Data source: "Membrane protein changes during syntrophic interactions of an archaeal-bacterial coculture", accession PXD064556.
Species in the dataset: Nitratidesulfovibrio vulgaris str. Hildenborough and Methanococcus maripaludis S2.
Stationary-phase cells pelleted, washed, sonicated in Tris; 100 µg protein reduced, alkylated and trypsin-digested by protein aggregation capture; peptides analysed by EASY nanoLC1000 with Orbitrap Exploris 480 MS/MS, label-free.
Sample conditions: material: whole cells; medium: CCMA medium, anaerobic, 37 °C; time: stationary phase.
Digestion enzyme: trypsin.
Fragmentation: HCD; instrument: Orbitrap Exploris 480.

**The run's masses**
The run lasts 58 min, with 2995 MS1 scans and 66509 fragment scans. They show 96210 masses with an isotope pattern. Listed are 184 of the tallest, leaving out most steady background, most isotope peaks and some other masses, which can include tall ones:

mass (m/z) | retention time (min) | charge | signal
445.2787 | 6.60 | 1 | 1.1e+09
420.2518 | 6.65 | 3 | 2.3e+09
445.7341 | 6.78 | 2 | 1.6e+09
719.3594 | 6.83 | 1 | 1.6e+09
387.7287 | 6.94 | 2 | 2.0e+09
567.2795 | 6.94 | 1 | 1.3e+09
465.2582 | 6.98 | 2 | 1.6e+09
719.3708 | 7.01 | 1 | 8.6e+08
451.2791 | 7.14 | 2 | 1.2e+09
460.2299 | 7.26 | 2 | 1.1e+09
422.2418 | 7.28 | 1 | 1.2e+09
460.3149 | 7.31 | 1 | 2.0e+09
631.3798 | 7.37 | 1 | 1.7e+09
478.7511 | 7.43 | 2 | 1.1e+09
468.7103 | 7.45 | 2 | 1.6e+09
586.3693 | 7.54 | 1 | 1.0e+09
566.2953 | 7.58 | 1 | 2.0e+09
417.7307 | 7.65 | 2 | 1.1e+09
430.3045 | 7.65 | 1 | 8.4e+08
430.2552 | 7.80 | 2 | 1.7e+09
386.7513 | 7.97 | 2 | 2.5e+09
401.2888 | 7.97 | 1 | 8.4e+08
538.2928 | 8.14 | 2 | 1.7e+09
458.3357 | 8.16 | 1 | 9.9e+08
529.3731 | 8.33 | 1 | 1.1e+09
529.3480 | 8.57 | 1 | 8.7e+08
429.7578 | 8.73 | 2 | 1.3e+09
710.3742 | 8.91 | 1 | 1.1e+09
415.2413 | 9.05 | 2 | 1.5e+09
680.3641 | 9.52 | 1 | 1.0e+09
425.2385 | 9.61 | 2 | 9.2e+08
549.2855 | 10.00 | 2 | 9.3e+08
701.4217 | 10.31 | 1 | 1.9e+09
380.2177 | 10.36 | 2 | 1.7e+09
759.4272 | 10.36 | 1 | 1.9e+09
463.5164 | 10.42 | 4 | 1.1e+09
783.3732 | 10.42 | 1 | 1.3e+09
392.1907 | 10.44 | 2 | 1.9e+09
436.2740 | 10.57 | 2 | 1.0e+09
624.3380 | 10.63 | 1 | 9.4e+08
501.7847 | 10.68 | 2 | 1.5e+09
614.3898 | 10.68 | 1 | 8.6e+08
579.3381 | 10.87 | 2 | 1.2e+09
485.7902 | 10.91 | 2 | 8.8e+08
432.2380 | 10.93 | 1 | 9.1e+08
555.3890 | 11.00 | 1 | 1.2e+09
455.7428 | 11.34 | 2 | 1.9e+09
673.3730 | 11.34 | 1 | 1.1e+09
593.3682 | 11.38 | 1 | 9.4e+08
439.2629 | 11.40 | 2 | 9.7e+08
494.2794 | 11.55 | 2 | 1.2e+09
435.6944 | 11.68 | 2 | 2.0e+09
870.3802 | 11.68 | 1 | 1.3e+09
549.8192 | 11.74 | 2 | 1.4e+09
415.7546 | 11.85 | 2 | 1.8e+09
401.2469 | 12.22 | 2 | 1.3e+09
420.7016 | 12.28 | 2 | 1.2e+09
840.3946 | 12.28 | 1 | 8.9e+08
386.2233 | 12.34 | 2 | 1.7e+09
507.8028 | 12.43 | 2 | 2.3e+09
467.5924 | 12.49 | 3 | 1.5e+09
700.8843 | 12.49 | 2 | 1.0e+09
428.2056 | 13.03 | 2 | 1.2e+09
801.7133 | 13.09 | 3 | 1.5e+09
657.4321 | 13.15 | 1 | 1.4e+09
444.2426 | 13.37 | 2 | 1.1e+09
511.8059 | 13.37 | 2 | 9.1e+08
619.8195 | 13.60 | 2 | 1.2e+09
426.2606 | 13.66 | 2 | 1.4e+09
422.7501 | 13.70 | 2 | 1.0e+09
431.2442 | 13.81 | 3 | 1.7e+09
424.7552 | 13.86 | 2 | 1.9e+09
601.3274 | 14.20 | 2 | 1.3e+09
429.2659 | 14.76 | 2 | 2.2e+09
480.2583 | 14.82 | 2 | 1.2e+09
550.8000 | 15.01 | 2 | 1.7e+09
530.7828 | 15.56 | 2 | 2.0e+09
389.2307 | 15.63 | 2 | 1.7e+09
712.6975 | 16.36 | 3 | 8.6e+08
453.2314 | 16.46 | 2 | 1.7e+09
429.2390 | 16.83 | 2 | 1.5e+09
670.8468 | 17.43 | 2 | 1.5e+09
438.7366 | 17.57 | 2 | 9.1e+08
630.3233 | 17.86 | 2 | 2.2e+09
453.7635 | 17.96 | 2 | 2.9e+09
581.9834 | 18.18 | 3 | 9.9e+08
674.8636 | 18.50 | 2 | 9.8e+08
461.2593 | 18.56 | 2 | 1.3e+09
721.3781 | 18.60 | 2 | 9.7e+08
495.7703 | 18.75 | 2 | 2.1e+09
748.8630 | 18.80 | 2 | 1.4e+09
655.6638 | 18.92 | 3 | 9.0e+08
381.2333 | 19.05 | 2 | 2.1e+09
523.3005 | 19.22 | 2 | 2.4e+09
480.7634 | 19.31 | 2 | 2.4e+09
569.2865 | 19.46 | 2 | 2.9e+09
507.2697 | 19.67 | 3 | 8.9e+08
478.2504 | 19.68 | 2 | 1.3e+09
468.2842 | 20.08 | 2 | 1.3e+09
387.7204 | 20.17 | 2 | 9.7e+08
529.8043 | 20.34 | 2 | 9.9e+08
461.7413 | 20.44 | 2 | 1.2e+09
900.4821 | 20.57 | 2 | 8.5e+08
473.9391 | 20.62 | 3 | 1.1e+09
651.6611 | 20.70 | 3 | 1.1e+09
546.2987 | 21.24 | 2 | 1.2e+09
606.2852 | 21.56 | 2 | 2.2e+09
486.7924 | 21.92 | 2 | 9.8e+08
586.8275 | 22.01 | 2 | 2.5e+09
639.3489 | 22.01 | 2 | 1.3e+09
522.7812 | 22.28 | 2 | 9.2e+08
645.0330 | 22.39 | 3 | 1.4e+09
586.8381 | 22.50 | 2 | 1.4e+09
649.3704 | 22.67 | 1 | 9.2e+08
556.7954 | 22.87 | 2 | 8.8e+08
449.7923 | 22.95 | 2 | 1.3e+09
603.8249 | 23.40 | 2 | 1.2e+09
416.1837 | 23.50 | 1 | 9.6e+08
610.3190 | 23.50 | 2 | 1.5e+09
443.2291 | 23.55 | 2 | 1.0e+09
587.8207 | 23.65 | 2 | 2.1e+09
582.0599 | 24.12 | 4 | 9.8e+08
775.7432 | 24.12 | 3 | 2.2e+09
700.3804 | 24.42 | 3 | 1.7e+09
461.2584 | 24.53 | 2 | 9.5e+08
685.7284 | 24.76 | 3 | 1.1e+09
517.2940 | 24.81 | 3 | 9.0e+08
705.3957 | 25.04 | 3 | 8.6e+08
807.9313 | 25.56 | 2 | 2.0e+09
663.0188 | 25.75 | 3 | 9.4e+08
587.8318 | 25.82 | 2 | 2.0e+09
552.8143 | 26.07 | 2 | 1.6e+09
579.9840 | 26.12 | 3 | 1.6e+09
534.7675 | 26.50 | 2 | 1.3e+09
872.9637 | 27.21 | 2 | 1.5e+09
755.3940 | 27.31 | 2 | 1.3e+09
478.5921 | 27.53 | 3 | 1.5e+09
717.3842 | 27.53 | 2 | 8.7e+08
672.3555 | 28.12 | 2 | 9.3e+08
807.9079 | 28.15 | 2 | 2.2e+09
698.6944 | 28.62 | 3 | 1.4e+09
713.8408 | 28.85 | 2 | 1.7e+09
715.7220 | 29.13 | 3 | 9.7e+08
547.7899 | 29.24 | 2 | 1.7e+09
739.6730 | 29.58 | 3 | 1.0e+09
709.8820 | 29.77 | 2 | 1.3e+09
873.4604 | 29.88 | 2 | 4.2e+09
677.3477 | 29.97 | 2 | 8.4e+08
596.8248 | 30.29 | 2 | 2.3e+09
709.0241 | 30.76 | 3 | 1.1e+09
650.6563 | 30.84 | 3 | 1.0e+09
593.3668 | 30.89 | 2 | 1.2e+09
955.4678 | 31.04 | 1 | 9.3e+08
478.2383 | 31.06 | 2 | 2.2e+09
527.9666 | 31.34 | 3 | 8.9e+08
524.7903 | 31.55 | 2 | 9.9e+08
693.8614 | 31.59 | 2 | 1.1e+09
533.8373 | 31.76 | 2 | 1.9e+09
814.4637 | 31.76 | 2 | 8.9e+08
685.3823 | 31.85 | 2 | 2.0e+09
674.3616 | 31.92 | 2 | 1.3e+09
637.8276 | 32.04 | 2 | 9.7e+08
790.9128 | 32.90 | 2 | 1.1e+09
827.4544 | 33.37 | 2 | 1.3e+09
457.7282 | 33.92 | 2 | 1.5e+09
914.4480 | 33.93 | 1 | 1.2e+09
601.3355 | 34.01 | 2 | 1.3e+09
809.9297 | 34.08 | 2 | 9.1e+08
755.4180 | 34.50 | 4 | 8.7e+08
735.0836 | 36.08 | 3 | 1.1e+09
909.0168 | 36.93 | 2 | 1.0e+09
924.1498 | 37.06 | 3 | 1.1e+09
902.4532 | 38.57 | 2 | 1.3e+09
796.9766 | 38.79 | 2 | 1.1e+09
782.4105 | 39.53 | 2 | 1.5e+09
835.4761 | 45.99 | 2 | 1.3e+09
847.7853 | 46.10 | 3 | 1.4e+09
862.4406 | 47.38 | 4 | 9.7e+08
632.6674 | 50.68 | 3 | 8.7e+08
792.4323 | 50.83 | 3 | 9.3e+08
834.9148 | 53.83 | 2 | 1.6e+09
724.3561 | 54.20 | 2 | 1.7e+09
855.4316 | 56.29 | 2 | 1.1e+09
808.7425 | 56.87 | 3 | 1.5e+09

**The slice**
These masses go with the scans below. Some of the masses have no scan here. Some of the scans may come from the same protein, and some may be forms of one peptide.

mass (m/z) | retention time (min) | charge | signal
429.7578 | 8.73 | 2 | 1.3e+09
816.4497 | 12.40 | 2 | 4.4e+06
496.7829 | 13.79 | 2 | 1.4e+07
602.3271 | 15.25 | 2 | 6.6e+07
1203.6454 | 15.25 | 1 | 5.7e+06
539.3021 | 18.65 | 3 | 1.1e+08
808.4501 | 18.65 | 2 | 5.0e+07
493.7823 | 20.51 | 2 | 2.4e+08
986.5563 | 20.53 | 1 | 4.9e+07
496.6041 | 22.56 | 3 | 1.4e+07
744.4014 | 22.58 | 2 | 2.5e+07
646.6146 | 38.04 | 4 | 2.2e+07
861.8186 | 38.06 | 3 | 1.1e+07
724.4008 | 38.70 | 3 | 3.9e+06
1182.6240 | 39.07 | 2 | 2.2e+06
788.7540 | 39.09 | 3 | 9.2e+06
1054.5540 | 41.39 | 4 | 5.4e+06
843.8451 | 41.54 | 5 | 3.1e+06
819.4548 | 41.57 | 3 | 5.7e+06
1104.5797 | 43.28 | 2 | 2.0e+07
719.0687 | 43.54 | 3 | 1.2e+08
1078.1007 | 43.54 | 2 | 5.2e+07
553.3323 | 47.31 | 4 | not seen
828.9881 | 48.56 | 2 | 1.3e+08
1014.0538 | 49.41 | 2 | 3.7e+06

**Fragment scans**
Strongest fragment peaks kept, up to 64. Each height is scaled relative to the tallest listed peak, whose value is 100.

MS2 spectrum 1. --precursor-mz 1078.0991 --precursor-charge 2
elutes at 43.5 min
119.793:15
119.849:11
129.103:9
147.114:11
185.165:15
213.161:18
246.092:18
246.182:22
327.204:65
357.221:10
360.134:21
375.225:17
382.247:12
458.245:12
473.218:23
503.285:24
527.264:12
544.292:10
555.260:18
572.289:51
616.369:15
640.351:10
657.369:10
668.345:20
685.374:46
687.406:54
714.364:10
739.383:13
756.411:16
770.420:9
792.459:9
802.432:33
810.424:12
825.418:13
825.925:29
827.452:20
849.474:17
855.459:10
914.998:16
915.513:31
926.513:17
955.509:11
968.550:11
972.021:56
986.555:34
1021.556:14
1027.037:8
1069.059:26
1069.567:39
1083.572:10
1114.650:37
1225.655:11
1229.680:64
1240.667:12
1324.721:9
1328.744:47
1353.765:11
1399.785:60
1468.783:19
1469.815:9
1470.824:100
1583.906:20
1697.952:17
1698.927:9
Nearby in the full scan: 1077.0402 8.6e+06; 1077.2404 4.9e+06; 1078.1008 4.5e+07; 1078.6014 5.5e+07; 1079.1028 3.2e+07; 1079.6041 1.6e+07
Possible identities: {"IVNMNIAAVDKAIDALQEVK": "99%"}
Ions assigned: y1-18 129.103; y1 147.114; a2 185.165; b2 213.161; int(NM) 246.092; y2 246.182; b3 327.204; int(NMN) 360.134; y3 375.225; b4 458.245; int(NMNI) 473.218; y4 503.285; a5 544.292; b5-17 555.260; b5 572.289; y5 616.369; b6-17 668.345; b6 685.374; y6 687.406; b7-17 739.383; b7 756.411; b15(2+) 770.420; y15(2+) 792.459; y7 802.432; b8-17 810.424; b8 827.452; y16(2+) 849.474; y17(2+) 914.998; y8 915.513; b9 926.513; b18(2+) 955.509; y9-18 968.550; y18(2+) 972.021; y9 986.555; y19(2+) 1021.556; y10 1114.650; y11 1229.680; b12 1240.667; y12 1328.744; b13 1353.765; y13 1399.785; b14 1468.783; y14 1470.824; y15 1583.906; y16 1697.952

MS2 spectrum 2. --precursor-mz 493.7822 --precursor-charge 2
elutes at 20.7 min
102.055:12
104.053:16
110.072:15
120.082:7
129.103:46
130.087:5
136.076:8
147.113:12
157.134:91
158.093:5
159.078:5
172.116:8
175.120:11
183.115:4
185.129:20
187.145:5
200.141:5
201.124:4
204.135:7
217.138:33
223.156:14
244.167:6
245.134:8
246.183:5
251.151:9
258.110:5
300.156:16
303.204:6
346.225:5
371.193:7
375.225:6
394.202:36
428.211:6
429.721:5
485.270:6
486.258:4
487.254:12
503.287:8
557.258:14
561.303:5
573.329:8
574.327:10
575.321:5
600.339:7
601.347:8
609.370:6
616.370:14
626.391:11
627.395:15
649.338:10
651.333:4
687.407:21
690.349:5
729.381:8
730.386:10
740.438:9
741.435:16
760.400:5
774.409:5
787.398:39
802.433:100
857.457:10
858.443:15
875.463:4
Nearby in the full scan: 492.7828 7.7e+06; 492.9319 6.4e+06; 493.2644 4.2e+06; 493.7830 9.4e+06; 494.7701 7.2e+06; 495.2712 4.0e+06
Compared with scan 1, the neutral mass is about 1168.63 Da lighter. Recurring here: that scan's y1, y2, y3, y4, y5, y6 and y7. Shifted by that mass: that scan's b13 to 185.129 (b2 here), b14 to 300.156 (b3 here).
Possible identities: {"AIDALQEVK": "99%"}
Ions assigned: immonium E 102.055; y1-18 129.103; y1-17 130.087; y1 147.113; a2 157.134; b2 185.129; y2 246.183; b3 300.156; b4 371.193; y3 375.225; prec-17(2+) 485.270; y4-17 486.258; y4 503.287; y5 616.370; y6 687.407; y7 802.433
Apparently also in the isolation window: KATDAIEVGTGMVGK [z=3] - b2 200.141; y2 204.135; y3 303.204; b5 487.254; b6 600.339; y7 649.338; b7 729.381

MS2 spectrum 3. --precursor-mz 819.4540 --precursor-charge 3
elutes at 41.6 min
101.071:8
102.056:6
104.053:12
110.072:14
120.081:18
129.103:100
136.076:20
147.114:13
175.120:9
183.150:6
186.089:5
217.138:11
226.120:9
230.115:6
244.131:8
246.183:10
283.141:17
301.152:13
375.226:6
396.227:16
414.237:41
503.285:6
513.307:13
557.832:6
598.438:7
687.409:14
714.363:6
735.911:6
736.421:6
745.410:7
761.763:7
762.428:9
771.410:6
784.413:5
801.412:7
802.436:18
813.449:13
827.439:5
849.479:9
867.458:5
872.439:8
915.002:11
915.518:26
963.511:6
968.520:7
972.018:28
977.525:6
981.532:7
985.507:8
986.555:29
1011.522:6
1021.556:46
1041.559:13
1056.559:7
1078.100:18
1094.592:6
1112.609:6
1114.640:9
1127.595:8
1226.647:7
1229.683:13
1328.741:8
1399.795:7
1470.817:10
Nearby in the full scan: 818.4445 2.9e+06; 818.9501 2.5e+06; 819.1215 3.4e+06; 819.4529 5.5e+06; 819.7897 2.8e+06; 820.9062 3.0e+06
Possible identities: {"GDKIVNMNIAAVDKAIDALQEVK via the M+1 peak": "99%"}
Ions assigned: immonium Q 101.071; immonium E 102.056; immonium M 104.053; y1-18 129.103; y1 147.114; int(DK) 244.131; y2 246.183; b3-18 283.141; b3 301.152; y3 375.226; b4-18 396.227; b4 414.237; y4 503.285; b5 513.307; y10(2+) 557.832; y6 687.409; y14(2+) 735.911; y21(3+) 761.763; y7-18 784.413; y7 802.436; prec-17(3+) 813.449; y16(2+) 849.479; b8 872.439; y17(2+) 915.002; y8 915.518; y18-17(2+) 963.511; b19-17(2+) 968.520; y18(2+) 972.018; b9 985.507; y9 986.555; y19(2+) 1021.556; b10 1056.559; y20(2+) 1078.100; y10 1114.640; b11 1127.595; b12 1226.647; y11 1229.683; y12 1328.741; y13 1399.795; y14 1470.817

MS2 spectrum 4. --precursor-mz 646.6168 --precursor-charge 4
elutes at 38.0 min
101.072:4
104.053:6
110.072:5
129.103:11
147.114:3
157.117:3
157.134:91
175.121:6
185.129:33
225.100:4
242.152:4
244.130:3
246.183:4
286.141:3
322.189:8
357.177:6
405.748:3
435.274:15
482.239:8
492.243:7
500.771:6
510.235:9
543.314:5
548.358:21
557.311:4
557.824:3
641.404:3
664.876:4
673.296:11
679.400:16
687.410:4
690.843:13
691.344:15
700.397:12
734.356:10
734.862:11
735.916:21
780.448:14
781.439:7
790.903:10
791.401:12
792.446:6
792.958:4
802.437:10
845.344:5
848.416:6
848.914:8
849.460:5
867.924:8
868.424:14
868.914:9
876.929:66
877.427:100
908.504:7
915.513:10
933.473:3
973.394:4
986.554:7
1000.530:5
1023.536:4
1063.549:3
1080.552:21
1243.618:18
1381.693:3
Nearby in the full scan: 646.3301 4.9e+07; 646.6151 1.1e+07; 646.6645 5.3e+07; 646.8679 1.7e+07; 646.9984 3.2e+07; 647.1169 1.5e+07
Compared with scan 1, this peptide measures about 428.25 Da heavier. The peaks in common include that scan's y1, y2, y6, y7, y8, y9 and y15(2+). Shifted by that mass: that scan's b2 to 641.404 (b6 here), b5 to 1000.530 (b9 here).
Possible identities: {"KGDKIVNMNIAAVDKAIDALQEVK": "99%"}
Ions assigned: immonium Q 101.072; immonium M 104.053; y1-18 129.103; y1 147.114; y2 246.183; b9(2+) 500.771; b10(2+) 557.311; y10(2+) 557.824; b6 641.404; y12(2+) 664.876; y6 687.410; y13(2+) 700.397; y14(2+) 735.916; y15(2+) 792.446; y7 802.437; y8 915.513; y9 986.554; b9 1000.530
Apparently also in the isolation window: ALGDLSHYGDQTMLLFR [z=3] - y1 175.121; b2 185.129; b3 242.152; y2 322.189; b4 357.177; y3 435.274; y4 548.358; y5 679.400; y6 780.448; y7 908.504; y8 1023.536; y9 1080.552; y10 1243.618

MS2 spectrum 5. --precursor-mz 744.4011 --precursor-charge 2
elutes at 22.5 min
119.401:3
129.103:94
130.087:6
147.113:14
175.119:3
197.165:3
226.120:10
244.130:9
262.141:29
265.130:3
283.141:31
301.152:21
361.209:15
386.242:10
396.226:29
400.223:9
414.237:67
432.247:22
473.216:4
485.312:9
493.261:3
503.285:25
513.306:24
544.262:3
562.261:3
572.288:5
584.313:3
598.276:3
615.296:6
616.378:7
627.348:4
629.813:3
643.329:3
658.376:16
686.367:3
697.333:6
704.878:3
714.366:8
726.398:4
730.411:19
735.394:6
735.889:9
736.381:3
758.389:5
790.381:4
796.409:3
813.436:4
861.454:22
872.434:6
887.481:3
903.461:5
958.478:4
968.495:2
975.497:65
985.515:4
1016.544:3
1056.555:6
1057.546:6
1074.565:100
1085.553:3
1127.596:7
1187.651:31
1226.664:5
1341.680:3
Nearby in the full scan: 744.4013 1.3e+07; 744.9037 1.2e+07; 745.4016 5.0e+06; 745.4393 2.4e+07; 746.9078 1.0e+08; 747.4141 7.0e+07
Possible identities: {"GDKIVNMNIAAVDK": "99%"}
Ions assigned: y1-18 129.103; y1-17 130.087; y1 147.113; y2-18 244.130; y2 262.141; b3-18 283.141; b3 301.152; y3 361.209; a4 386.242; b4-18 396.226; b4 414.237; y4 432.247; int(NMNI) 473.216; a5 485.312; b9(2+) 493.261; y5 503.285; b5 513.306; b6 627.348; y12(2+) 658.376; y7 730.411; prec-18(2+) 735.394; prec-17(2+) 735.889; b7 758.389; y8 861.454; b8 872.434; y9-17 958.478; b9-17 968.495; y9 975.497; b9 985.515; b10 1056.555; y10-17 1057.546; y10 1074.565; b11 1127.596; y11 1187.651; b12 1226.664; b13 1341.680

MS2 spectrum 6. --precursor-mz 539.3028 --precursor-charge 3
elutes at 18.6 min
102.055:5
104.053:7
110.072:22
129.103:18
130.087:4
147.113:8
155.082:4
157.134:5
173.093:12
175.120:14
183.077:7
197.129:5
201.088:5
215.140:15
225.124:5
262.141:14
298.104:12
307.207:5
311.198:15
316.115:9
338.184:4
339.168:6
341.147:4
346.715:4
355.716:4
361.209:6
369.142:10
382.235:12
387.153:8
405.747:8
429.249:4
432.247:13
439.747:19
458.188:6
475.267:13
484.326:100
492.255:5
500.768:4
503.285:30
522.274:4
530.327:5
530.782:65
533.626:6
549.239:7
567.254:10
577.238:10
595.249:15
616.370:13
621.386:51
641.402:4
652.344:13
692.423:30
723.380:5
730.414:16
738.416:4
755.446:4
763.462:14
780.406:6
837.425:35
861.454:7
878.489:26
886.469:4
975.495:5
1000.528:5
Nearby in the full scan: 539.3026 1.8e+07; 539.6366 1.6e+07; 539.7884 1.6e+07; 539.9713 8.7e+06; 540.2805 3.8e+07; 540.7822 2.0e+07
Against scan 5, the neutral mass is about 128.10 Da heavier. Recurring here: scan 5's y1, y2, y3, y4, y5, y7, y8 and y9. Shifted by that mass: scan 5's b3 to 429.249 (b4 here), b5 to 641.402 (b6 here), b6 to 755.446 (b7 here), b8 to 1000.528 (b9 here).
Possible identities: {"KGDKIVNMNIAAVDK": "99%"}
Ions assigned: immonium M 104.053; y1-18 129.103; y1-17 130.087; y1 147.113; y2 262.141; y3 361.209; b4 429.249; y4 432.247; b9-17(2+) 492.255; b9(2+) 500.768; y5 503.285; prec-17(3+) 533.626; y6 616.370; b6 641.402; y7 730.414; b7-17 738.416; b7 755.446; y8 861.454; y9 975.495; b9 1000.528
Apparently also in the isolation window: ELGGANSLYR [z=2] - y1 175.120; y2 338.184; y5 652.344; y6 723.380; y7 780.406; y8 837.425

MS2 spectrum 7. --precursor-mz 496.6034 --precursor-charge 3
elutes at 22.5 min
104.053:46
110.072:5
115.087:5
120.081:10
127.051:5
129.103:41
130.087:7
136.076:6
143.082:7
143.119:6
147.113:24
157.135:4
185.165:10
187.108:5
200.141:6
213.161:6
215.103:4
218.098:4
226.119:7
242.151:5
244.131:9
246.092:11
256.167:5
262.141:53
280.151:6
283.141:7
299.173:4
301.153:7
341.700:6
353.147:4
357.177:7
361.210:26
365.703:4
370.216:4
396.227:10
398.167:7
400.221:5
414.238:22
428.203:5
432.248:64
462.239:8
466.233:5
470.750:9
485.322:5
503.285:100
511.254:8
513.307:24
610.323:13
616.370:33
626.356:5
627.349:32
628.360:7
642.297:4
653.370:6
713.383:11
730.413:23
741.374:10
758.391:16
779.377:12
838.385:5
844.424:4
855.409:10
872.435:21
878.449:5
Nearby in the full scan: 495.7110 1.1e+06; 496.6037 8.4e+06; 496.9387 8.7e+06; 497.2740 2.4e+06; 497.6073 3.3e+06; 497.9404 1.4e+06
The same neutral mass as scan 5, in a different charge state and at about the same time. Recurring here: scan 5's b7, b8, y1, y2, y3, y4, y5 and y7.
Possible identities: {"GDKIVNMNIAAVDK": "99%"}
Ions assigned: immonium M 104.053; int(AA-28) 115.087; y1-18 129.103; y1-17 130.087; int(AA) 143.082; y1 147.113; int(IV-28) 185.165; int(VD-28) 187.108; int(IV) 213.161; int(VD) 215.103; int(NM-28) 218.098; int(AAV) 242.151; y2-18 244.131; int(NM) 246.092; int(IAA) 256.167; y2 262.141; b3-18 283.141; int(NIA) 299.173; b3 301.153; int(AAVD) 357.177; y3 361.210; b4-18 396.227; b4 414.238; b8-17(2+) 428.203; y4 432.248; y5 503.285; b5 513.307; b6-17 610.323; y6 616.370; b6 627.349; y7-17 713.383; y7 730.413; b7 758.391; y8-17 844.424; b8-17 855.409; b8 872.435

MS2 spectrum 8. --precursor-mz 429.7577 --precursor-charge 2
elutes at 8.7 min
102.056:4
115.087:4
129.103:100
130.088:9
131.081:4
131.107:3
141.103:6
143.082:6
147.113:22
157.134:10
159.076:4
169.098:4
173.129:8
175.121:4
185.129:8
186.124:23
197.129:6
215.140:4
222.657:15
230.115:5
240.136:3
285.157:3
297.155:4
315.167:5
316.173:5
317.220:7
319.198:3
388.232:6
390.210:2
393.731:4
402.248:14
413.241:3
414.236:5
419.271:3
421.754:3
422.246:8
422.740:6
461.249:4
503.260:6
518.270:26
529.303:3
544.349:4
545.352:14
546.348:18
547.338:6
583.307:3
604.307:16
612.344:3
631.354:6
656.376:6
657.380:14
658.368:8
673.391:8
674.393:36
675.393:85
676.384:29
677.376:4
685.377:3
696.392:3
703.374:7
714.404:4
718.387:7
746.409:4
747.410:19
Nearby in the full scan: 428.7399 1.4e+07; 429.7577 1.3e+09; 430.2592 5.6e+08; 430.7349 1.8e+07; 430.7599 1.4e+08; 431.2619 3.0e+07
Possible identities: {"GKELNGLK": "65%"}
Ions assigned: immonium E 102.056; y1-18 129.103; y1-17 130.088; y1 147.113; b2-17 169.098; b2 186.124; b3-18 297.155; b3 315.167; y3 317.220; y4-17 414.236; y5 544.349; y6 673.391

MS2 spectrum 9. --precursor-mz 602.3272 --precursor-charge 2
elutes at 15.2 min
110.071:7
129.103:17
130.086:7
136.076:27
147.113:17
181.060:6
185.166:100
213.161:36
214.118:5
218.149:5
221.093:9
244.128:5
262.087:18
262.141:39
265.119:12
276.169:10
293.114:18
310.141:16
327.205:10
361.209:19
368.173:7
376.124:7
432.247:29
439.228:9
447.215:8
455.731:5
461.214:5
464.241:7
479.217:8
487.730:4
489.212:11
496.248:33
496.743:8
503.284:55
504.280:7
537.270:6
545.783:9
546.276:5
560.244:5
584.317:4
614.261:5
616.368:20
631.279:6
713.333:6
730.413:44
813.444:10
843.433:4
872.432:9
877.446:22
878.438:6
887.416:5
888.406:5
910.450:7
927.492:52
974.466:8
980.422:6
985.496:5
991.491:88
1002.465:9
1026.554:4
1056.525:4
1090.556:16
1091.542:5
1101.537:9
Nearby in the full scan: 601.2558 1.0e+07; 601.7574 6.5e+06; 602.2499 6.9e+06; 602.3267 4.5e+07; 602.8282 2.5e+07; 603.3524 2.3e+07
Relative to scan 5, this peptide measures about 284.15 Da lighter. The peaks in common include that scan's y1, y2, y3, y4, y5 and y7.
Possible identities: {"IVNM[Oxidation]NIAAVDK": "99%"}
Ions assigned: y1-18 129.103; y1-17 130.086; y1 147.113; a2 185.166; b2 213.161; int(VN) 214.118; y2-18 244.128; int(NM[Oxidation]) 262.087; y2 262.141; b3 327.205; y3 361.209; y4 432.247; y8(2+) 439.228; int(NM[Oxidation]NI) 489.212; y9(2+) 496.248; y5 503.284; y10-17(2+) 537.270; y10(2+) 545.783; y6 616.368; y7 730.413; y8-64 813.444; y8 877.446; y9-64 927.492; y9-17 974.466; y9 991.491; y10-64 1026.554; y10 1090.556

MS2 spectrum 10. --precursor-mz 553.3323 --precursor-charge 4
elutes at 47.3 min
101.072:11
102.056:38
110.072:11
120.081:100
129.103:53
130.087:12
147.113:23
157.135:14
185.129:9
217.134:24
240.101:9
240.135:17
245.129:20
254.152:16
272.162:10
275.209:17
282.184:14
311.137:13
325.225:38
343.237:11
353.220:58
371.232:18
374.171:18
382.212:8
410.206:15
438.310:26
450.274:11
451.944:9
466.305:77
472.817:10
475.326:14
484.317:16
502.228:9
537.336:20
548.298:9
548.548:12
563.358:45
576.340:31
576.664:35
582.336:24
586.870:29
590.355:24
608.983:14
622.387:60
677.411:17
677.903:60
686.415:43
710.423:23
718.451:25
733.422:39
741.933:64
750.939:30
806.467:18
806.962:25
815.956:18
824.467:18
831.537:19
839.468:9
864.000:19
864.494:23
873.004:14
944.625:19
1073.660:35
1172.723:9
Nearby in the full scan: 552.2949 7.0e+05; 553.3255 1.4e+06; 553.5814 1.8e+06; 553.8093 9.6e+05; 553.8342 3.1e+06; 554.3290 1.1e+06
Possible identities: no peptide assigned

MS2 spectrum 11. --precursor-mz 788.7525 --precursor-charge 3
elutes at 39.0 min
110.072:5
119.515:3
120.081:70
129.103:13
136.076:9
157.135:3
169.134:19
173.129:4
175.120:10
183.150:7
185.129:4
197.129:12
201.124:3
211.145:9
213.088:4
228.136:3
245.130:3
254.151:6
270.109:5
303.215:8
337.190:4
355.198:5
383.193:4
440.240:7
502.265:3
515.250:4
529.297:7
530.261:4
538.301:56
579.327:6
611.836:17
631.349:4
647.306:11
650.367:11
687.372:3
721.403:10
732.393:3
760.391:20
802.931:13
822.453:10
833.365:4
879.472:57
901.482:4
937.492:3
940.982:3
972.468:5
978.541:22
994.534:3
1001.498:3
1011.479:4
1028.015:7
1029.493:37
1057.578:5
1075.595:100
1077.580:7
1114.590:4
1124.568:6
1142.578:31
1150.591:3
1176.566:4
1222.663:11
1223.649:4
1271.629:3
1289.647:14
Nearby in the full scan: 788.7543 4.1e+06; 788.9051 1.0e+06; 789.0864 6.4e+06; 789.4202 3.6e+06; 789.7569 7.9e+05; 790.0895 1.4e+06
Possible identities: {"LPVSSFEPDGLFPVGTAAFEKR": "98%"}
Ions assigned: immonium F 120.081; int(PV-28) 169.134; y1 175.120; a2 183.150; int(PV) 197.129; b2 211.145; int(PD) 213.088; int(FP) 245.130; int(PVG) 254.151; int(PDG) 270.109; y2 303.215; int(PVGT) 355.198; int(PDGL) 383.193; y8(2+) 440.240; y10-18(2+) 529.297; int(PDGLF) 530.261; y10(2+) 538.301; y4 579.327; y11(2+) 611.836; b6 631.349; int(PVSSFE) 647.306; y5 650.367; y6 721.403; a7 732.393; b7 760.391; y15(2+) 802.931; y7 822.453; y8 879.472; y17(2+) 940.982; b9 972.468; y9 978.541; a10 1001.498; b10-18 1011.479; y19(2+) 1028.015; b10 1029.493; y10-18 1057.578; y10 1075.595; a11 1114.590; b11-18 1124.568; b11 1142.578; y11 1222.663; b12-18 1271.629; b12 1289.647

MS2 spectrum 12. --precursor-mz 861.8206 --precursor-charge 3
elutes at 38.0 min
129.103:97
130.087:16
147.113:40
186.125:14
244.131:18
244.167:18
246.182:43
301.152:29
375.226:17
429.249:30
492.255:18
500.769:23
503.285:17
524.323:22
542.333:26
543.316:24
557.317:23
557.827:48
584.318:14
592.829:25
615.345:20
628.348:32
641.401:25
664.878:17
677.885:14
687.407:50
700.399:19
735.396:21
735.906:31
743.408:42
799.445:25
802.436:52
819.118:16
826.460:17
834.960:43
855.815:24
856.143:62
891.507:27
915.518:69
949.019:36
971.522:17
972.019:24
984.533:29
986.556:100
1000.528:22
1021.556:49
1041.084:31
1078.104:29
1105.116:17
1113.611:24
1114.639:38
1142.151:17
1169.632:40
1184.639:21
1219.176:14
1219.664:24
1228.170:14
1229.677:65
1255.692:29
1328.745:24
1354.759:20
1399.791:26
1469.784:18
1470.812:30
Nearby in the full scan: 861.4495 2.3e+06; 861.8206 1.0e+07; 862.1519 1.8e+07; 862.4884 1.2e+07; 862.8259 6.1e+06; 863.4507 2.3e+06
Same neutral mass as scan 4, in a different charge state and at about the same time. Recurring here: scan 4's y6, y7, y8, y9, y10(2+), y12(2+), y13(2+) and y14(2+).
Possible identities: {"KGDKIVNMNIAAVDKAIDALQEVK": "99%"}
Ions assigned: y1-18 129.103; y1-17 130.087; y1 147.113; b2 186.125; int(DK) 244.131; y2 246.182; b3 301.152; y3 375.226; b4 429.249; b9-17(2+) 492.255; b9(2+) 500.769; y4 503.285; b5-18 524.323; b5 542.333; b10(2+) 557.317; y10(2+) 557.827; b11-17(2+) 584.318; b11(2+) 592.829; y11(2+) 615.345; b12(2+) 628.348; b6 641.401; y12(2+) 664.878; b13(2+) 677.885; y6 687.407; y13(2+) 700.399; b14(2+) 735.396; y14(2+) 735.906; b15(2+) 799.445; y7 802.436; y23(3+) 819.118; b16-17(2+) 826.460; b16(2+) 834.960; prec-18(3+) 855.815; prec-17(3+) 856.143; b17(2+) 891.507; y8 915.518; b18(2+) 949.019; y18(2+) 972.019; b19(2+) 984.533; y9 986.556; b9 1000.528; y19(2+) 1021.556; b20(2+) 1041.084; y20(2+) 1078.104; b21(2+) 1105.116; b10 1113.611; y10 1114.639; y21(2+) 1142.151; b22(2+) 1169.632; b11 1184.639; b23(2+) 1219.176; y23-17(2+) 1219.664; y23(2+) 1228.170; y11 1229.677; b12 1255.692; y12 1328.745; b13 1354.759; y13 1399.791; b14 1469.784; y14 1470.812

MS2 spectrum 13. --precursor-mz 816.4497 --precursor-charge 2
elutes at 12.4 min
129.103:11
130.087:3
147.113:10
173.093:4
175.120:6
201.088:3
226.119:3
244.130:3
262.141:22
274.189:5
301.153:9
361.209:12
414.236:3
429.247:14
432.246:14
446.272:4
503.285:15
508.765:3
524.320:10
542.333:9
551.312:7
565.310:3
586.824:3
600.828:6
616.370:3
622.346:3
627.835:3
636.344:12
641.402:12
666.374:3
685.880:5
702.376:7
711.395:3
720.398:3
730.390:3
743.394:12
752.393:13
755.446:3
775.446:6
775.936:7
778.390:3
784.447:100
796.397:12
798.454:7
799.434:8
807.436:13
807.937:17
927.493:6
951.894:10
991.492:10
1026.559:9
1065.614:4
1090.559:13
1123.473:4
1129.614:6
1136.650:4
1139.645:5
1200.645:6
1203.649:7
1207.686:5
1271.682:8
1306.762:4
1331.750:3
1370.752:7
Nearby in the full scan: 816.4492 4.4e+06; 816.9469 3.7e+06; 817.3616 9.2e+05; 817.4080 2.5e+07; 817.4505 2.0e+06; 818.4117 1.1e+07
Against scan 6, this peptide measures about 16.00 Da heavier. Recurring here: that scan's b6, b7, y1, y2, y3, y4, y5 and y6. Shifted by that mass, divided by the ion's charge: that scan's b9(2+) to 508.765, y9 to 991.492.
Possible identities: {"KGDKIVNM[Oxidation]NIAAVDK": "99%"}
Ions assigned: y1-18 129.103; y1-17 130.087; y1 147.113; y2-18 244.130; y2 262.141; b3 301.153; y3 361.209; y4-18 414.236; b4 429.247; y4 432.246; y5 503.285; b9(2+) 508.765; b5-18 524.320; b5 542.333; b10(2+) 565.310; b11(2+) 600.828; y6 616.370; b12-17(2+) 627.835; b12(2+) 636.344; b6 641.402; y12(2+) 666.374; b13(2+) 685.880; y14-64(2+) 720.398; b14(2+) 743.394; y14(2+) 752.393; b7 755.446; prec-64(2+) 784.447; prec-18(2+) 807.436; prec-17(2+) 807.937; y9-64 927.493; y9 991.492; y10-64 1026.559; b10-64 1065.614; y10 1090.559; b10 1129.614; b11-64 1136.650; y11-64 1139.645; b11 1200.645; y11 1203.649; b12-64 1207.686; b12 1271.682; b13-64 1306.762; y12 1331.750; b13 1370.752

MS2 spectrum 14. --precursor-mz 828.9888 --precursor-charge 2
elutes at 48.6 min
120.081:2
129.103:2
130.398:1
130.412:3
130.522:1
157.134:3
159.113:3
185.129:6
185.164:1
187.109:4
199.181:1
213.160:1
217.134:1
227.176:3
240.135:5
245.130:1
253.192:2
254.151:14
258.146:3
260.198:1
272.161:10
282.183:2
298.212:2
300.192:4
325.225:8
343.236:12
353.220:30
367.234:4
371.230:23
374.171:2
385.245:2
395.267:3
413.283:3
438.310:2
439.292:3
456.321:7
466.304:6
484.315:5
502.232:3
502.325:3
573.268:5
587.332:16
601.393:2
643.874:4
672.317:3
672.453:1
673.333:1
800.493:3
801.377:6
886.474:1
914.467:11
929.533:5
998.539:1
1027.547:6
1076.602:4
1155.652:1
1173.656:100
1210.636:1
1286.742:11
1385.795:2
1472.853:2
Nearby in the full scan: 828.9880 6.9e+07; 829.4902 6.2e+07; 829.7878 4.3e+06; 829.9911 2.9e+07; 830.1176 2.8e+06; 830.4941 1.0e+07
Possible identities: {"LASVIPFEQAVELLK": "99%"}
Ions assigned: immonium F 120.081; y1-18 129.103; a2 157.134; int(SV-28) 159.113; b2 185.129; int(VI-28) 185.164; int(SV) 187.109; int(LL-28) 199.181; int(VI) 213.160; int(PF-28) 217.134; int(LL) 227.176; int(ASV-18) 240.135; int(PF) 245.130; b3-18 254.151; int(ASV) 258.146; y2 260.198; b3 272.161; int(SVI-18) 282.183; int(SVI) 300.192; a4 343.236; b4-18 353.220; b4 371.230; int(PFE) 374.171; a5 456.321; b5-18 466.304; b5 484.315; int(PFEQ) 502.232; y4 502.325; int(PFEQA) 573.268; y10(2+) 587.332; y5 601.393; y11(2+) 643.874; y7 800.493; y8 929.533; y9 1076.602; b11 1155.652; y10 1173.656; y11 1286.742; y13 1472.853

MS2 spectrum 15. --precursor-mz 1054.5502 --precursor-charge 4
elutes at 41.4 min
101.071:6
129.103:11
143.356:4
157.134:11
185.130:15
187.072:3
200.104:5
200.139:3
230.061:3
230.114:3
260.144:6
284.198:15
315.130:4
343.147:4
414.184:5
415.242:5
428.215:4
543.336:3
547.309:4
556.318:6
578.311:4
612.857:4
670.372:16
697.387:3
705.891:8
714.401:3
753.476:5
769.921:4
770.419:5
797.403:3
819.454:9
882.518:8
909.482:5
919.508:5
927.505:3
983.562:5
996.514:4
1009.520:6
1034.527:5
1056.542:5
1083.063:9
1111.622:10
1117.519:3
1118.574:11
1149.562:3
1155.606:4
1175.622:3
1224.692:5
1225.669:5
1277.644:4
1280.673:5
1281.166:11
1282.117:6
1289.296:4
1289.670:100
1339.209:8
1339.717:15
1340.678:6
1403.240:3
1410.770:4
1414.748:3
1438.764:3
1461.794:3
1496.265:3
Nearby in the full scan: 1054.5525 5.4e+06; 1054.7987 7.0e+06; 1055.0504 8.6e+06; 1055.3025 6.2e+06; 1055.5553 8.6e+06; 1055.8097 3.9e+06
Possible identities: {"ALVMKPIETQLDAQVP[Oxidation]NLAFAEENIAIKDDLMGRDSLK via the M+2 peak": "90%"}
Ions assigned: immonium Q 101.071; y1-18 129.103; a2 157.134; b2 185.130; int(DA) 187.072; int(AQ) 200.104; int(TQ) 230.114; int(MK) 260.144; b3 284.198; int(DAQ) 315.130; b4 415.242; int(QLDA) 428.215; b5 543.336; b10-18(2+) 547.309; b10(2+) 556.318; b11(2+) 612.857; b12(2+) 670.372; b13-17(2+) 697.387; b13(2+) 705.891; b7 753.476; b14(2+) 769.921; b14(2+) 13C 770.419; b15(2+) 819.454; b8 882.518; y16(2+) 909.482; y8 919.508; b9 983.562; y18(2+) 1009.520; y9 1034.527; y19(2+) 1083.063; b10 1111.622; y20(2+) 1118.574; y10 1149.562; y11 1277.644; b35(3+) 1289.670; b26-18(2+) 1403.240; b13 1410.770; y13 1461.794

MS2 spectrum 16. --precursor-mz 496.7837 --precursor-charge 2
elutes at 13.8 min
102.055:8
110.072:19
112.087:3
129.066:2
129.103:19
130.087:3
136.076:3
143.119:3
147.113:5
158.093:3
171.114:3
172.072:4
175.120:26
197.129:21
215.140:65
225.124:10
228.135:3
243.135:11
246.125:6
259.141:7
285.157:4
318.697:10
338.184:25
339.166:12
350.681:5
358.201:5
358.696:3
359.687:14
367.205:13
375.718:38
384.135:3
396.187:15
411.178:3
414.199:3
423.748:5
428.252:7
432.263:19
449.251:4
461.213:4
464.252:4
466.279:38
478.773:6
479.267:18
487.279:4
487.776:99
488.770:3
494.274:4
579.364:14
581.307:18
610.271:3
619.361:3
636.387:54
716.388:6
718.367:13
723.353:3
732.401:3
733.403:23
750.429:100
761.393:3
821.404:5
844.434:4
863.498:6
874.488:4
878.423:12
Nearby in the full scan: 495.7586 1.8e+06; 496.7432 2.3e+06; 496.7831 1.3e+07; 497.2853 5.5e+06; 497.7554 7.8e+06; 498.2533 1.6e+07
Possible identities: {"ELNGLKYR": "99%"}
Ions assigned: a1 102.055; immonium R-17 112.087; immonium Y 136.076; int(GL-28) 143.119; y1-17 158.093; int(GL) 171.114; int(NG) 172.072; y1 175.120; a2 215.140; b2-18 225.124; int(LN) 228.135; b2 243.135; int(LNG) 285.157; y5(2+) 318.697; y2 338.184; b3-18 339.166; y6-17(2+) 367.205; y6(2+) 375.718; b4-18 396.187; b4 414.199; y7-17(2+) 423.748; y7(2+) 432.263; y3-17 449.251; y3 466.279; prec-18(2+) 487.776; y4 579.364; y5-17 619.361; y5 636.387; y6-17 733.403; y6 750.429
Apparently also in the isolation window: SWHSATFR [z=2] - b3 411.178; y4 494.274; y5 581.307; y6 718.367

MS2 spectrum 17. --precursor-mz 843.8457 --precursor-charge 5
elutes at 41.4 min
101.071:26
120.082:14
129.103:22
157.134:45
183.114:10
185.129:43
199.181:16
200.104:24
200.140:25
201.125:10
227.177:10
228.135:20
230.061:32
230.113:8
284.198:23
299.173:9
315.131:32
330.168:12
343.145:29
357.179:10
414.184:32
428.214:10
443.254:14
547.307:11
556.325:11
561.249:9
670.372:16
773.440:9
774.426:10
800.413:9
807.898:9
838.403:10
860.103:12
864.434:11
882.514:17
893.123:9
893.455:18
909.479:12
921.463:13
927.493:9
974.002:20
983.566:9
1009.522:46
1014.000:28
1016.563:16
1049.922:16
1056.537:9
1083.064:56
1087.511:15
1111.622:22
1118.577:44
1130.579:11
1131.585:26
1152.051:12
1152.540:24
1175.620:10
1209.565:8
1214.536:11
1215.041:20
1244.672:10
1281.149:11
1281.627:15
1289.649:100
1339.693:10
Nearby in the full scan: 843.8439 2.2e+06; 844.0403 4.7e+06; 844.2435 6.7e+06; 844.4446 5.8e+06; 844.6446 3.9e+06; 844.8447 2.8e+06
Possible identities: {"ALVMKPIETQLDAQVP[Oxidation]NLAFAEENIAIKDDLMGRDSLK via the M+2 peak": "90%"}
Ions assigned: immonium Q 101.071; immonium F 120.082; y1-18 129.103; a2 157.134; int(SL-18) 183.114; b2 185.129; int(AQ) 200.104; int(QV-28) 200.140; int(SL) 201.125; int(QV) 228.135; int(TQ) 230.113; b3 284.198; int(AQV) 299.173; int(DAQ) 315.131; int(QLD) 357.179; int(QLDA) 428.214; b10-18(2+) 547.307; b12(2+) 670.372; b8 882.514; y16(2+) 909.479; y17(2+) 974.002; b9 983.566; y18(2+) 1009.522; y19(2+) 1083.064; b10 1111.622; y20(2+) 1118.577

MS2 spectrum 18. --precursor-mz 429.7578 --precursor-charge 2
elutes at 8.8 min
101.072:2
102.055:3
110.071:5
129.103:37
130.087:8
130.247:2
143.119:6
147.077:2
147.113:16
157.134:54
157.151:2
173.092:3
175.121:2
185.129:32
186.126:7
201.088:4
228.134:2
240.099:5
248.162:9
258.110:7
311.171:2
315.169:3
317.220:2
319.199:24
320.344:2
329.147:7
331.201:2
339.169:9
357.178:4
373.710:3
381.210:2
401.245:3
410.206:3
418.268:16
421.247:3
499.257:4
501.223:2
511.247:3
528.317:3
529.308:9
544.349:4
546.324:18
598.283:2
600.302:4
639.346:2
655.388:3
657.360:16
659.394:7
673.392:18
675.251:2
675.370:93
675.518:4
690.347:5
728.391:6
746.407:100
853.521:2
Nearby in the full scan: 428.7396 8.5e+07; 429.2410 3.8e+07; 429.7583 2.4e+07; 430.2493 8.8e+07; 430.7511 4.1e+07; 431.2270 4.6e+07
Possible identities: {"GKELNGLK": "80%"}
Ions assigned: immonium E 102.055; y1-18 129.103; y1-17 130.087; y1 147.113; b2 186.126; b3 315.169; y3 317.220; y7(2+) 401.245; prec-17(2+) 421.247; y5 544.349; y6-18 655.388; y6 673.392
Apparently also in the isolation window: LAEQVATK [z=2] - b2 185.129; y2 248.162; y3 319.199; y4 418.268; y5 546.324; y6 675.370; y7 746.407

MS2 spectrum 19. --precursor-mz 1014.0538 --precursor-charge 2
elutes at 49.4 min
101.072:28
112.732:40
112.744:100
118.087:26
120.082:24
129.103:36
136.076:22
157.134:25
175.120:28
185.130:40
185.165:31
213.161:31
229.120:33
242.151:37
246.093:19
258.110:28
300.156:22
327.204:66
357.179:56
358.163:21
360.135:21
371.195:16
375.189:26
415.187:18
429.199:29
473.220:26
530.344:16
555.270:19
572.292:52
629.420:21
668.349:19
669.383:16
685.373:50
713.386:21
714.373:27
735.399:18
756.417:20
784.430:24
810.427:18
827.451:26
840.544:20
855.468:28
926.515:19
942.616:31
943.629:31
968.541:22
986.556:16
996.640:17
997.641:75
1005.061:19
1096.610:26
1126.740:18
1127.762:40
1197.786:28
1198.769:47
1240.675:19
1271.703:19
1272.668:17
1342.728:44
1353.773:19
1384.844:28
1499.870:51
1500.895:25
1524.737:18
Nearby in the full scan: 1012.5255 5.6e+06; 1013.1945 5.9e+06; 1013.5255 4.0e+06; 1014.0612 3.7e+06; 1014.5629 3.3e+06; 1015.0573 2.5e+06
Compared with scan 1, the neutral mass is about 128.09 Da lighter. Shared peaks include that scan's b3, b5, b6, b7, b8, b9, b12 and b13. Moved by the same mass: scan 1's y2 to 118.087 (y1 here), y4 to 375.189 (y3 here), y10 to 986.556 (y9 here), y13 to 1271.703 (y12 here), y14 to 1342.728 (y13 here).
Possible identities: {"IVNMNIAAVDKAIDALQEV": "99%"}
Ions assigned: immonium Q 101.072; y1 118.087; a2 185.165; b2 213.161; y2-18 229.120; int(AAV) 242.151; int(AID) 300.156; b3 327.204; y3-18 357.179; y3-17 358.163; int(NMN) 360.135; int(LQE) 371.195; y3 375.189; int(NMNI) 473.220; b5-17 555.270; b5 572.292; b6-17 668.349; b6 685.373; b7 756.417; b8-17 810.427; b8 827.451; b9 926.515; y9-18 968.541; y9 986.556; prec-18(2+) 1005.061; b12 1240.675; y12 1271.703; y13 1342.728; b13 1353.773

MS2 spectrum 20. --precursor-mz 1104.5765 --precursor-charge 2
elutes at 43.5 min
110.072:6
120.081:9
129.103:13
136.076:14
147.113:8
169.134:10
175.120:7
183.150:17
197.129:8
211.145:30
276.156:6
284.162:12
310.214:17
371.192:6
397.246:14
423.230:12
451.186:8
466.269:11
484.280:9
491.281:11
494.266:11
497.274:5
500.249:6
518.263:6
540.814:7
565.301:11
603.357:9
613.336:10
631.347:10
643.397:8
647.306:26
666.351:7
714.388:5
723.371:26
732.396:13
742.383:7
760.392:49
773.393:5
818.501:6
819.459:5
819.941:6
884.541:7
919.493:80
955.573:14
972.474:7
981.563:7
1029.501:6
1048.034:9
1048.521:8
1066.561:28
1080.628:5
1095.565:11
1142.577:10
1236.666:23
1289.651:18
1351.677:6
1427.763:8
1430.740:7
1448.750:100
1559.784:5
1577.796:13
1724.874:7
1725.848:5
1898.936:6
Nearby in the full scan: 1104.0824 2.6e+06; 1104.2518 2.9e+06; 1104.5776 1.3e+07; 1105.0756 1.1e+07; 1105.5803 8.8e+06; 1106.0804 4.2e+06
Compared with scan 11, the neutral mass is about 156.10 Da lighter. The peaks in common include that scan's b2, b6, b7, b9, b10, b11 and b12. Shifted by that mass: scan 11's y2 to 147.113 (y1 here), y4 to 423.230 (y3 here), y5 to 494.266 (y4 here), y6 to 565.301 (y5 here), y7 to 666.351 (y6 here).
Possible identities: {"LPVSSFEPDGLFPVGTAAFEK": "99%"}
Ions assigned: immonium F 120.081; y1-18 129.103; y1 147.113; int(PV-28) 169.134; a2 183.150; int(PV) 197.129; b2 211.145; y2 276.156; int(PVS) 284.162; b3 310.214; int(PVSS) 371.192; b4 397.246; y3 423.230; int(SSFE) 451.186; b5-18 466.269; b5 484.280; y4 494.266; int(PVGTAA) 497.274; int(PVSSF) 518.263; y5 565.301; a6 603.357; b6-18 613.336; b6 631.347; int(PVSSFE) 647.306; y6 666.351; y7 723.371; a7 732.396; b7-18 742.383; b7 760.392; y9 919.493; b9 972.474; b10 1029.501; y20(2+) 1048.034; y10 1066.561; prec-18(2+) 1095.565; b11 1142.577; y12 1236.666; b12 1289.651; y14-18 1430.740; y14 1448.750; y15-18 1559.784; y15 1577.796; y16 1724.874; y18 1898.936

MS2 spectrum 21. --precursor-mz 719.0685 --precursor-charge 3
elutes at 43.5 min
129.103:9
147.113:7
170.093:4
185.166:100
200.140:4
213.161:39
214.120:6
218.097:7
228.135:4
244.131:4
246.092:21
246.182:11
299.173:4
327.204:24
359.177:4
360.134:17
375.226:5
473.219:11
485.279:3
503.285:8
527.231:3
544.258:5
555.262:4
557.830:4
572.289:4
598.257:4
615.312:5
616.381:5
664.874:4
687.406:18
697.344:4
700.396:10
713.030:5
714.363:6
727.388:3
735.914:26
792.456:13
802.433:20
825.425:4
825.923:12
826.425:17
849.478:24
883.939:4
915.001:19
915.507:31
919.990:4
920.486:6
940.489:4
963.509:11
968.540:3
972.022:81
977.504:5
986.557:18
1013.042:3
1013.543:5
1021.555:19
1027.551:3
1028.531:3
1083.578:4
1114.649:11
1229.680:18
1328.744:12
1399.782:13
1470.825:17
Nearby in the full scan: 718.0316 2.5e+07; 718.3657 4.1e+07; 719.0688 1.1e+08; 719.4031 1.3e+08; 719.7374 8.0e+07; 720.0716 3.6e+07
Same neutral mass as scan 1, at another charge and at about the same time. Shared peaks include that scan's y12, y13, y14, y15(2+), y16(2+), y17(2+), y18(2+) and y19(2+).
Possible identities: {"IVNMNIAAVDKAIDALQEVK": "99%"}
Ions assigned: y1-18 129.103; y1 147.113; a2 185.166; int(KA) 200.140; b2 213.161; int(VN) 214.120; int(NM-28) 218.097; int(NI) 228.135; int(DK) 244.131; int(NM) 246.092; y2 246.182; int(NIA) 299.173; b3 327.204; int(MNI) 359.177; int(NMN) 360.134; y3 375.226; int(NMNI) 473.219; y4 503.285; b5-17 555.262; y10(2+) 557.830; b5 572.289; y12(2+) 664.874; y6 687.406; y13(2+) 700.396; y14(2+) 735.914; y15(2+) 792.456; y7 802.433; y16(2+) 849.478; y17(2+) 915.001; y17(2+) 13C 915.507; y18-17(2+) 963.509; y9-18 968.540; y18(2+) 972.022; y9 986.557; y19-17(2+) 1013.042; y19-17(2+) 13C 1013.543; y19(2+) 1021.555; y10 1114.649; y11 1229.680; y12 1328.744; y13 1399.782; y14 1470.825

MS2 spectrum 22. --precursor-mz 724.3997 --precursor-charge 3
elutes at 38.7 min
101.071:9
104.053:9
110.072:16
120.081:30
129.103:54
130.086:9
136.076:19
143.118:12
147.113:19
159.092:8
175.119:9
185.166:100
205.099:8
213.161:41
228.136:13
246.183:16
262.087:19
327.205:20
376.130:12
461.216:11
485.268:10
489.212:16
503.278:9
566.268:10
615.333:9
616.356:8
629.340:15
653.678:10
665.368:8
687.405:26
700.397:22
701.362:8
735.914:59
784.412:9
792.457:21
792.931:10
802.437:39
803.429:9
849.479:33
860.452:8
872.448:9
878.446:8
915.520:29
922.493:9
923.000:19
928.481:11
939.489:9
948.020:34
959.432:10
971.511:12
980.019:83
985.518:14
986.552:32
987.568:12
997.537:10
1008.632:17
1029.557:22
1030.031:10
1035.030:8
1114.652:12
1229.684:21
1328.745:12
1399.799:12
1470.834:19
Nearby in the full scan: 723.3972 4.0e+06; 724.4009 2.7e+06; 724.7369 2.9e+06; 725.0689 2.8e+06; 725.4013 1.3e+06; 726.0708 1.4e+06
Against scan 21, the neutral mass is about 15.99 Da heavier. The peaks in common include scan 21's y11, y12, y13, y13(2+), y14, y14(2+), y15(2+) and y16(2+). Shifted by that mass, divided by the ion's charge: scan 21's y17(2+) to 923.000, y18(2+) to 980.019, y19(2+) to 1029.557.
Possible identities: {"IVNM[Oxidation]NIAAVDKAIDALQEVK": "99%"}
Ions assigned: immonium Q 101.071; immonium M 104.053; y1-18 129.103; y1-17 130.086; y1 147.113; a2 185.166; b2 213.161; int(NI) 228.136; y2 246.183; int(NM[Oxidation]) 262.087; b3 327.205; int(NM[Oxidation]N) 376.130; y4-18 485.268; int(NM[Oxidation]NI) 489.212; y4 503.278; y11(2+) 615.333; y18(3+) 653.678; y6 687.405; y13(2+) 700.397; b6 701.362; y14(2+) 735.914; y7-18 784.412; y15(2+) 792.457; y7 802.437; y16(2+) 849.479; y8 915.520; y17(2+) 923.000; y18-64(2+) 948.020; y18-17(2+) 971.511; y18(2+) 980.019; y9 986.552; y19(2+) 1029.557; y10 1114.652; y11 1229.684; y12 1328.745; y13 1399.799; y14 1470.834

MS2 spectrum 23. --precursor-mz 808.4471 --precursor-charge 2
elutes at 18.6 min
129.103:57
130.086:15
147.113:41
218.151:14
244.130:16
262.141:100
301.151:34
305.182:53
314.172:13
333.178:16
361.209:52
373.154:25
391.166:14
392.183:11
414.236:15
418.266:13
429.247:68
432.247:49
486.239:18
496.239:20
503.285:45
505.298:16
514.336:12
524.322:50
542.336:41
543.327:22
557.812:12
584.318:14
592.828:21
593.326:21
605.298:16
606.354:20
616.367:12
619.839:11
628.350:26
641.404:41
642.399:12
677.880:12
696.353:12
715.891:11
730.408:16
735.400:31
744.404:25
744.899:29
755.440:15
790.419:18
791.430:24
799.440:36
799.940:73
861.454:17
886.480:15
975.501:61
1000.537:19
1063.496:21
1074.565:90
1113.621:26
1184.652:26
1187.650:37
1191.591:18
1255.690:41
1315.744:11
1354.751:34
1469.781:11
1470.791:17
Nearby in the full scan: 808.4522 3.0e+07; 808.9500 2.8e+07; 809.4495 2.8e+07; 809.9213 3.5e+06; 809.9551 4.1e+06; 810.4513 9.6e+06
The same neutral mass as scan 6, in a different charge state and at about the same time. Shared peaks include scan 6's y2, y3, y4, y5, y6, y7, y8 and y9.
Possible identities: {"KGDKIVNMNIAAVDK": "99%"}
Ions assigned: y1-18 129.103; y1-17 130.086; y1 147.113; y2-18 244.130; y2 262.141; b3 301.151; y3 361.209; y4-18 414.236; b4 429.247; y4 432.247; y5 503.285; a5 514.336; b5-18 524.322; b5 542.336; b11-17(2+) 584.318; b11(2+) 592.828; b11(2+) 13C 593.326; y6 616.367; b12-17(2+) 619.839; b12(2+) 628.350; b6 641.404; b13(2+) 677.880; y13(2+) 715.891; y7 730.408; b14(2+) 735.400; y14(2+) 744.404; y14(2+) 13C 744.899; b7 755.440; prec-18(2+) 799.440; prec-17(2+) 799.940; y8 861.454; b8 886.480; y9 975.501; b9 1000.537; y10 1074.565; b10 1113.621; b11 1184.652; y11 1187.650; b12 1255.690; y12 1315.744; b13 1354.751; b14 1469.781; b14 13C 1470.791

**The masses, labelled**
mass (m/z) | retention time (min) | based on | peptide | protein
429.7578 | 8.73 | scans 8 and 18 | GKELNGLK (uncertain) | poR, if the peptide is right
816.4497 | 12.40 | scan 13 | KGDKIVNM[Oxidation]NIAAVDK | poR
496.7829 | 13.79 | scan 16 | ELNGLKYR | poR
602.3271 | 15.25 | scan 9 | IVNM[Oxidation]NIAAVDK | poR
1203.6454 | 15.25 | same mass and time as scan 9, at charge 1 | IVNM[Oxidation]NIAAVDK | poR
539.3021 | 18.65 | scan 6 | KGDKIVNMNIAAVDK | poR
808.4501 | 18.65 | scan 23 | KGDKIVNMNIAAVDK | poR
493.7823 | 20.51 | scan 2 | AIDALQEVK | poR
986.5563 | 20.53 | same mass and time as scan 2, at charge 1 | AIDALQEVK | poR
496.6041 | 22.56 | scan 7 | GDKIVNMNIAAVDK | poR
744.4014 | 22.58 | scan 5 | GDKIVNMNIAAVDK | poR
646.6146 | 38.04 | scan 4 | KGDKIVNMNIAAVDKAIDALQEVK | poR
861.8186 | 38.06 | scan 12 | KGDKIVNMNIAAVDKAIDALQEVK | poR
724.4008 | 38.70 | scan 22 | IVNM[Oxidation]NIAAVDKAIDALQEVK | poR
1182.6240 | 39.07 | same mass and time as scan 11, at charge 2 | LPVSSFEPDGLFPVGTAAFEKR | poR
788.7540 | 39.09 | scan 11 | LPVSSFEPDGLFPVGTAAFEKR | poR
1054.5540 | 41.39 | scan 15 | ALVMKPIETQLDAQVP[Oxidation]NLAFAEENIAIKDDLMGRDSLK via the M+2 peak | poR
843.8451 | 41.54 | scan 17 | ALVMKPIETQLDAQVP[Oxidation]NLAFAEENIAIKDDLMGRDSLK via the M+2 peak | poR
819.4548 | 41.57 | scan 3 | GDKIVNMNIAAVDKAIDALQEVK via the M+1 peak | poR
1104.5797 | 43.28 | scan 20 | LPVSSFEPDGLFPVGTAAFEK | poR
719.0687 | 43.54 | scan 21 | IVNMNIAAVDKAIDALQEVK | poR
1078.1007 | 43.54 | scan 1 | IVNMNIAAVDKAIDALQEVK | poR
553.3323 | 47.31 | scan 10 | not assigned | -
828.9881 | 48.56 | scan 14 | LASVIPFEQAVELLK | poR
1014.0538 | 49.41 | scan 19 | IVNMNIAAVDKAIDALQEV | poR

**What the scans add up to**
- Scans 1, 2, 3, 4, 5, 6, 7, 9, 11, 12, 13, 14, 15, 16, 17, 19, 20, 21, 22 and 23: 13 peptides of Pyruvate:ferredoxin oxidoreductase (poR, Q726T1, Nitratidesulfovibrio vulgaris). These scans cover residues 569-583, 593-616, 653-674, 729-736 and 760-797 of its 1215 residues. Scans 8 and 18 may belong here too.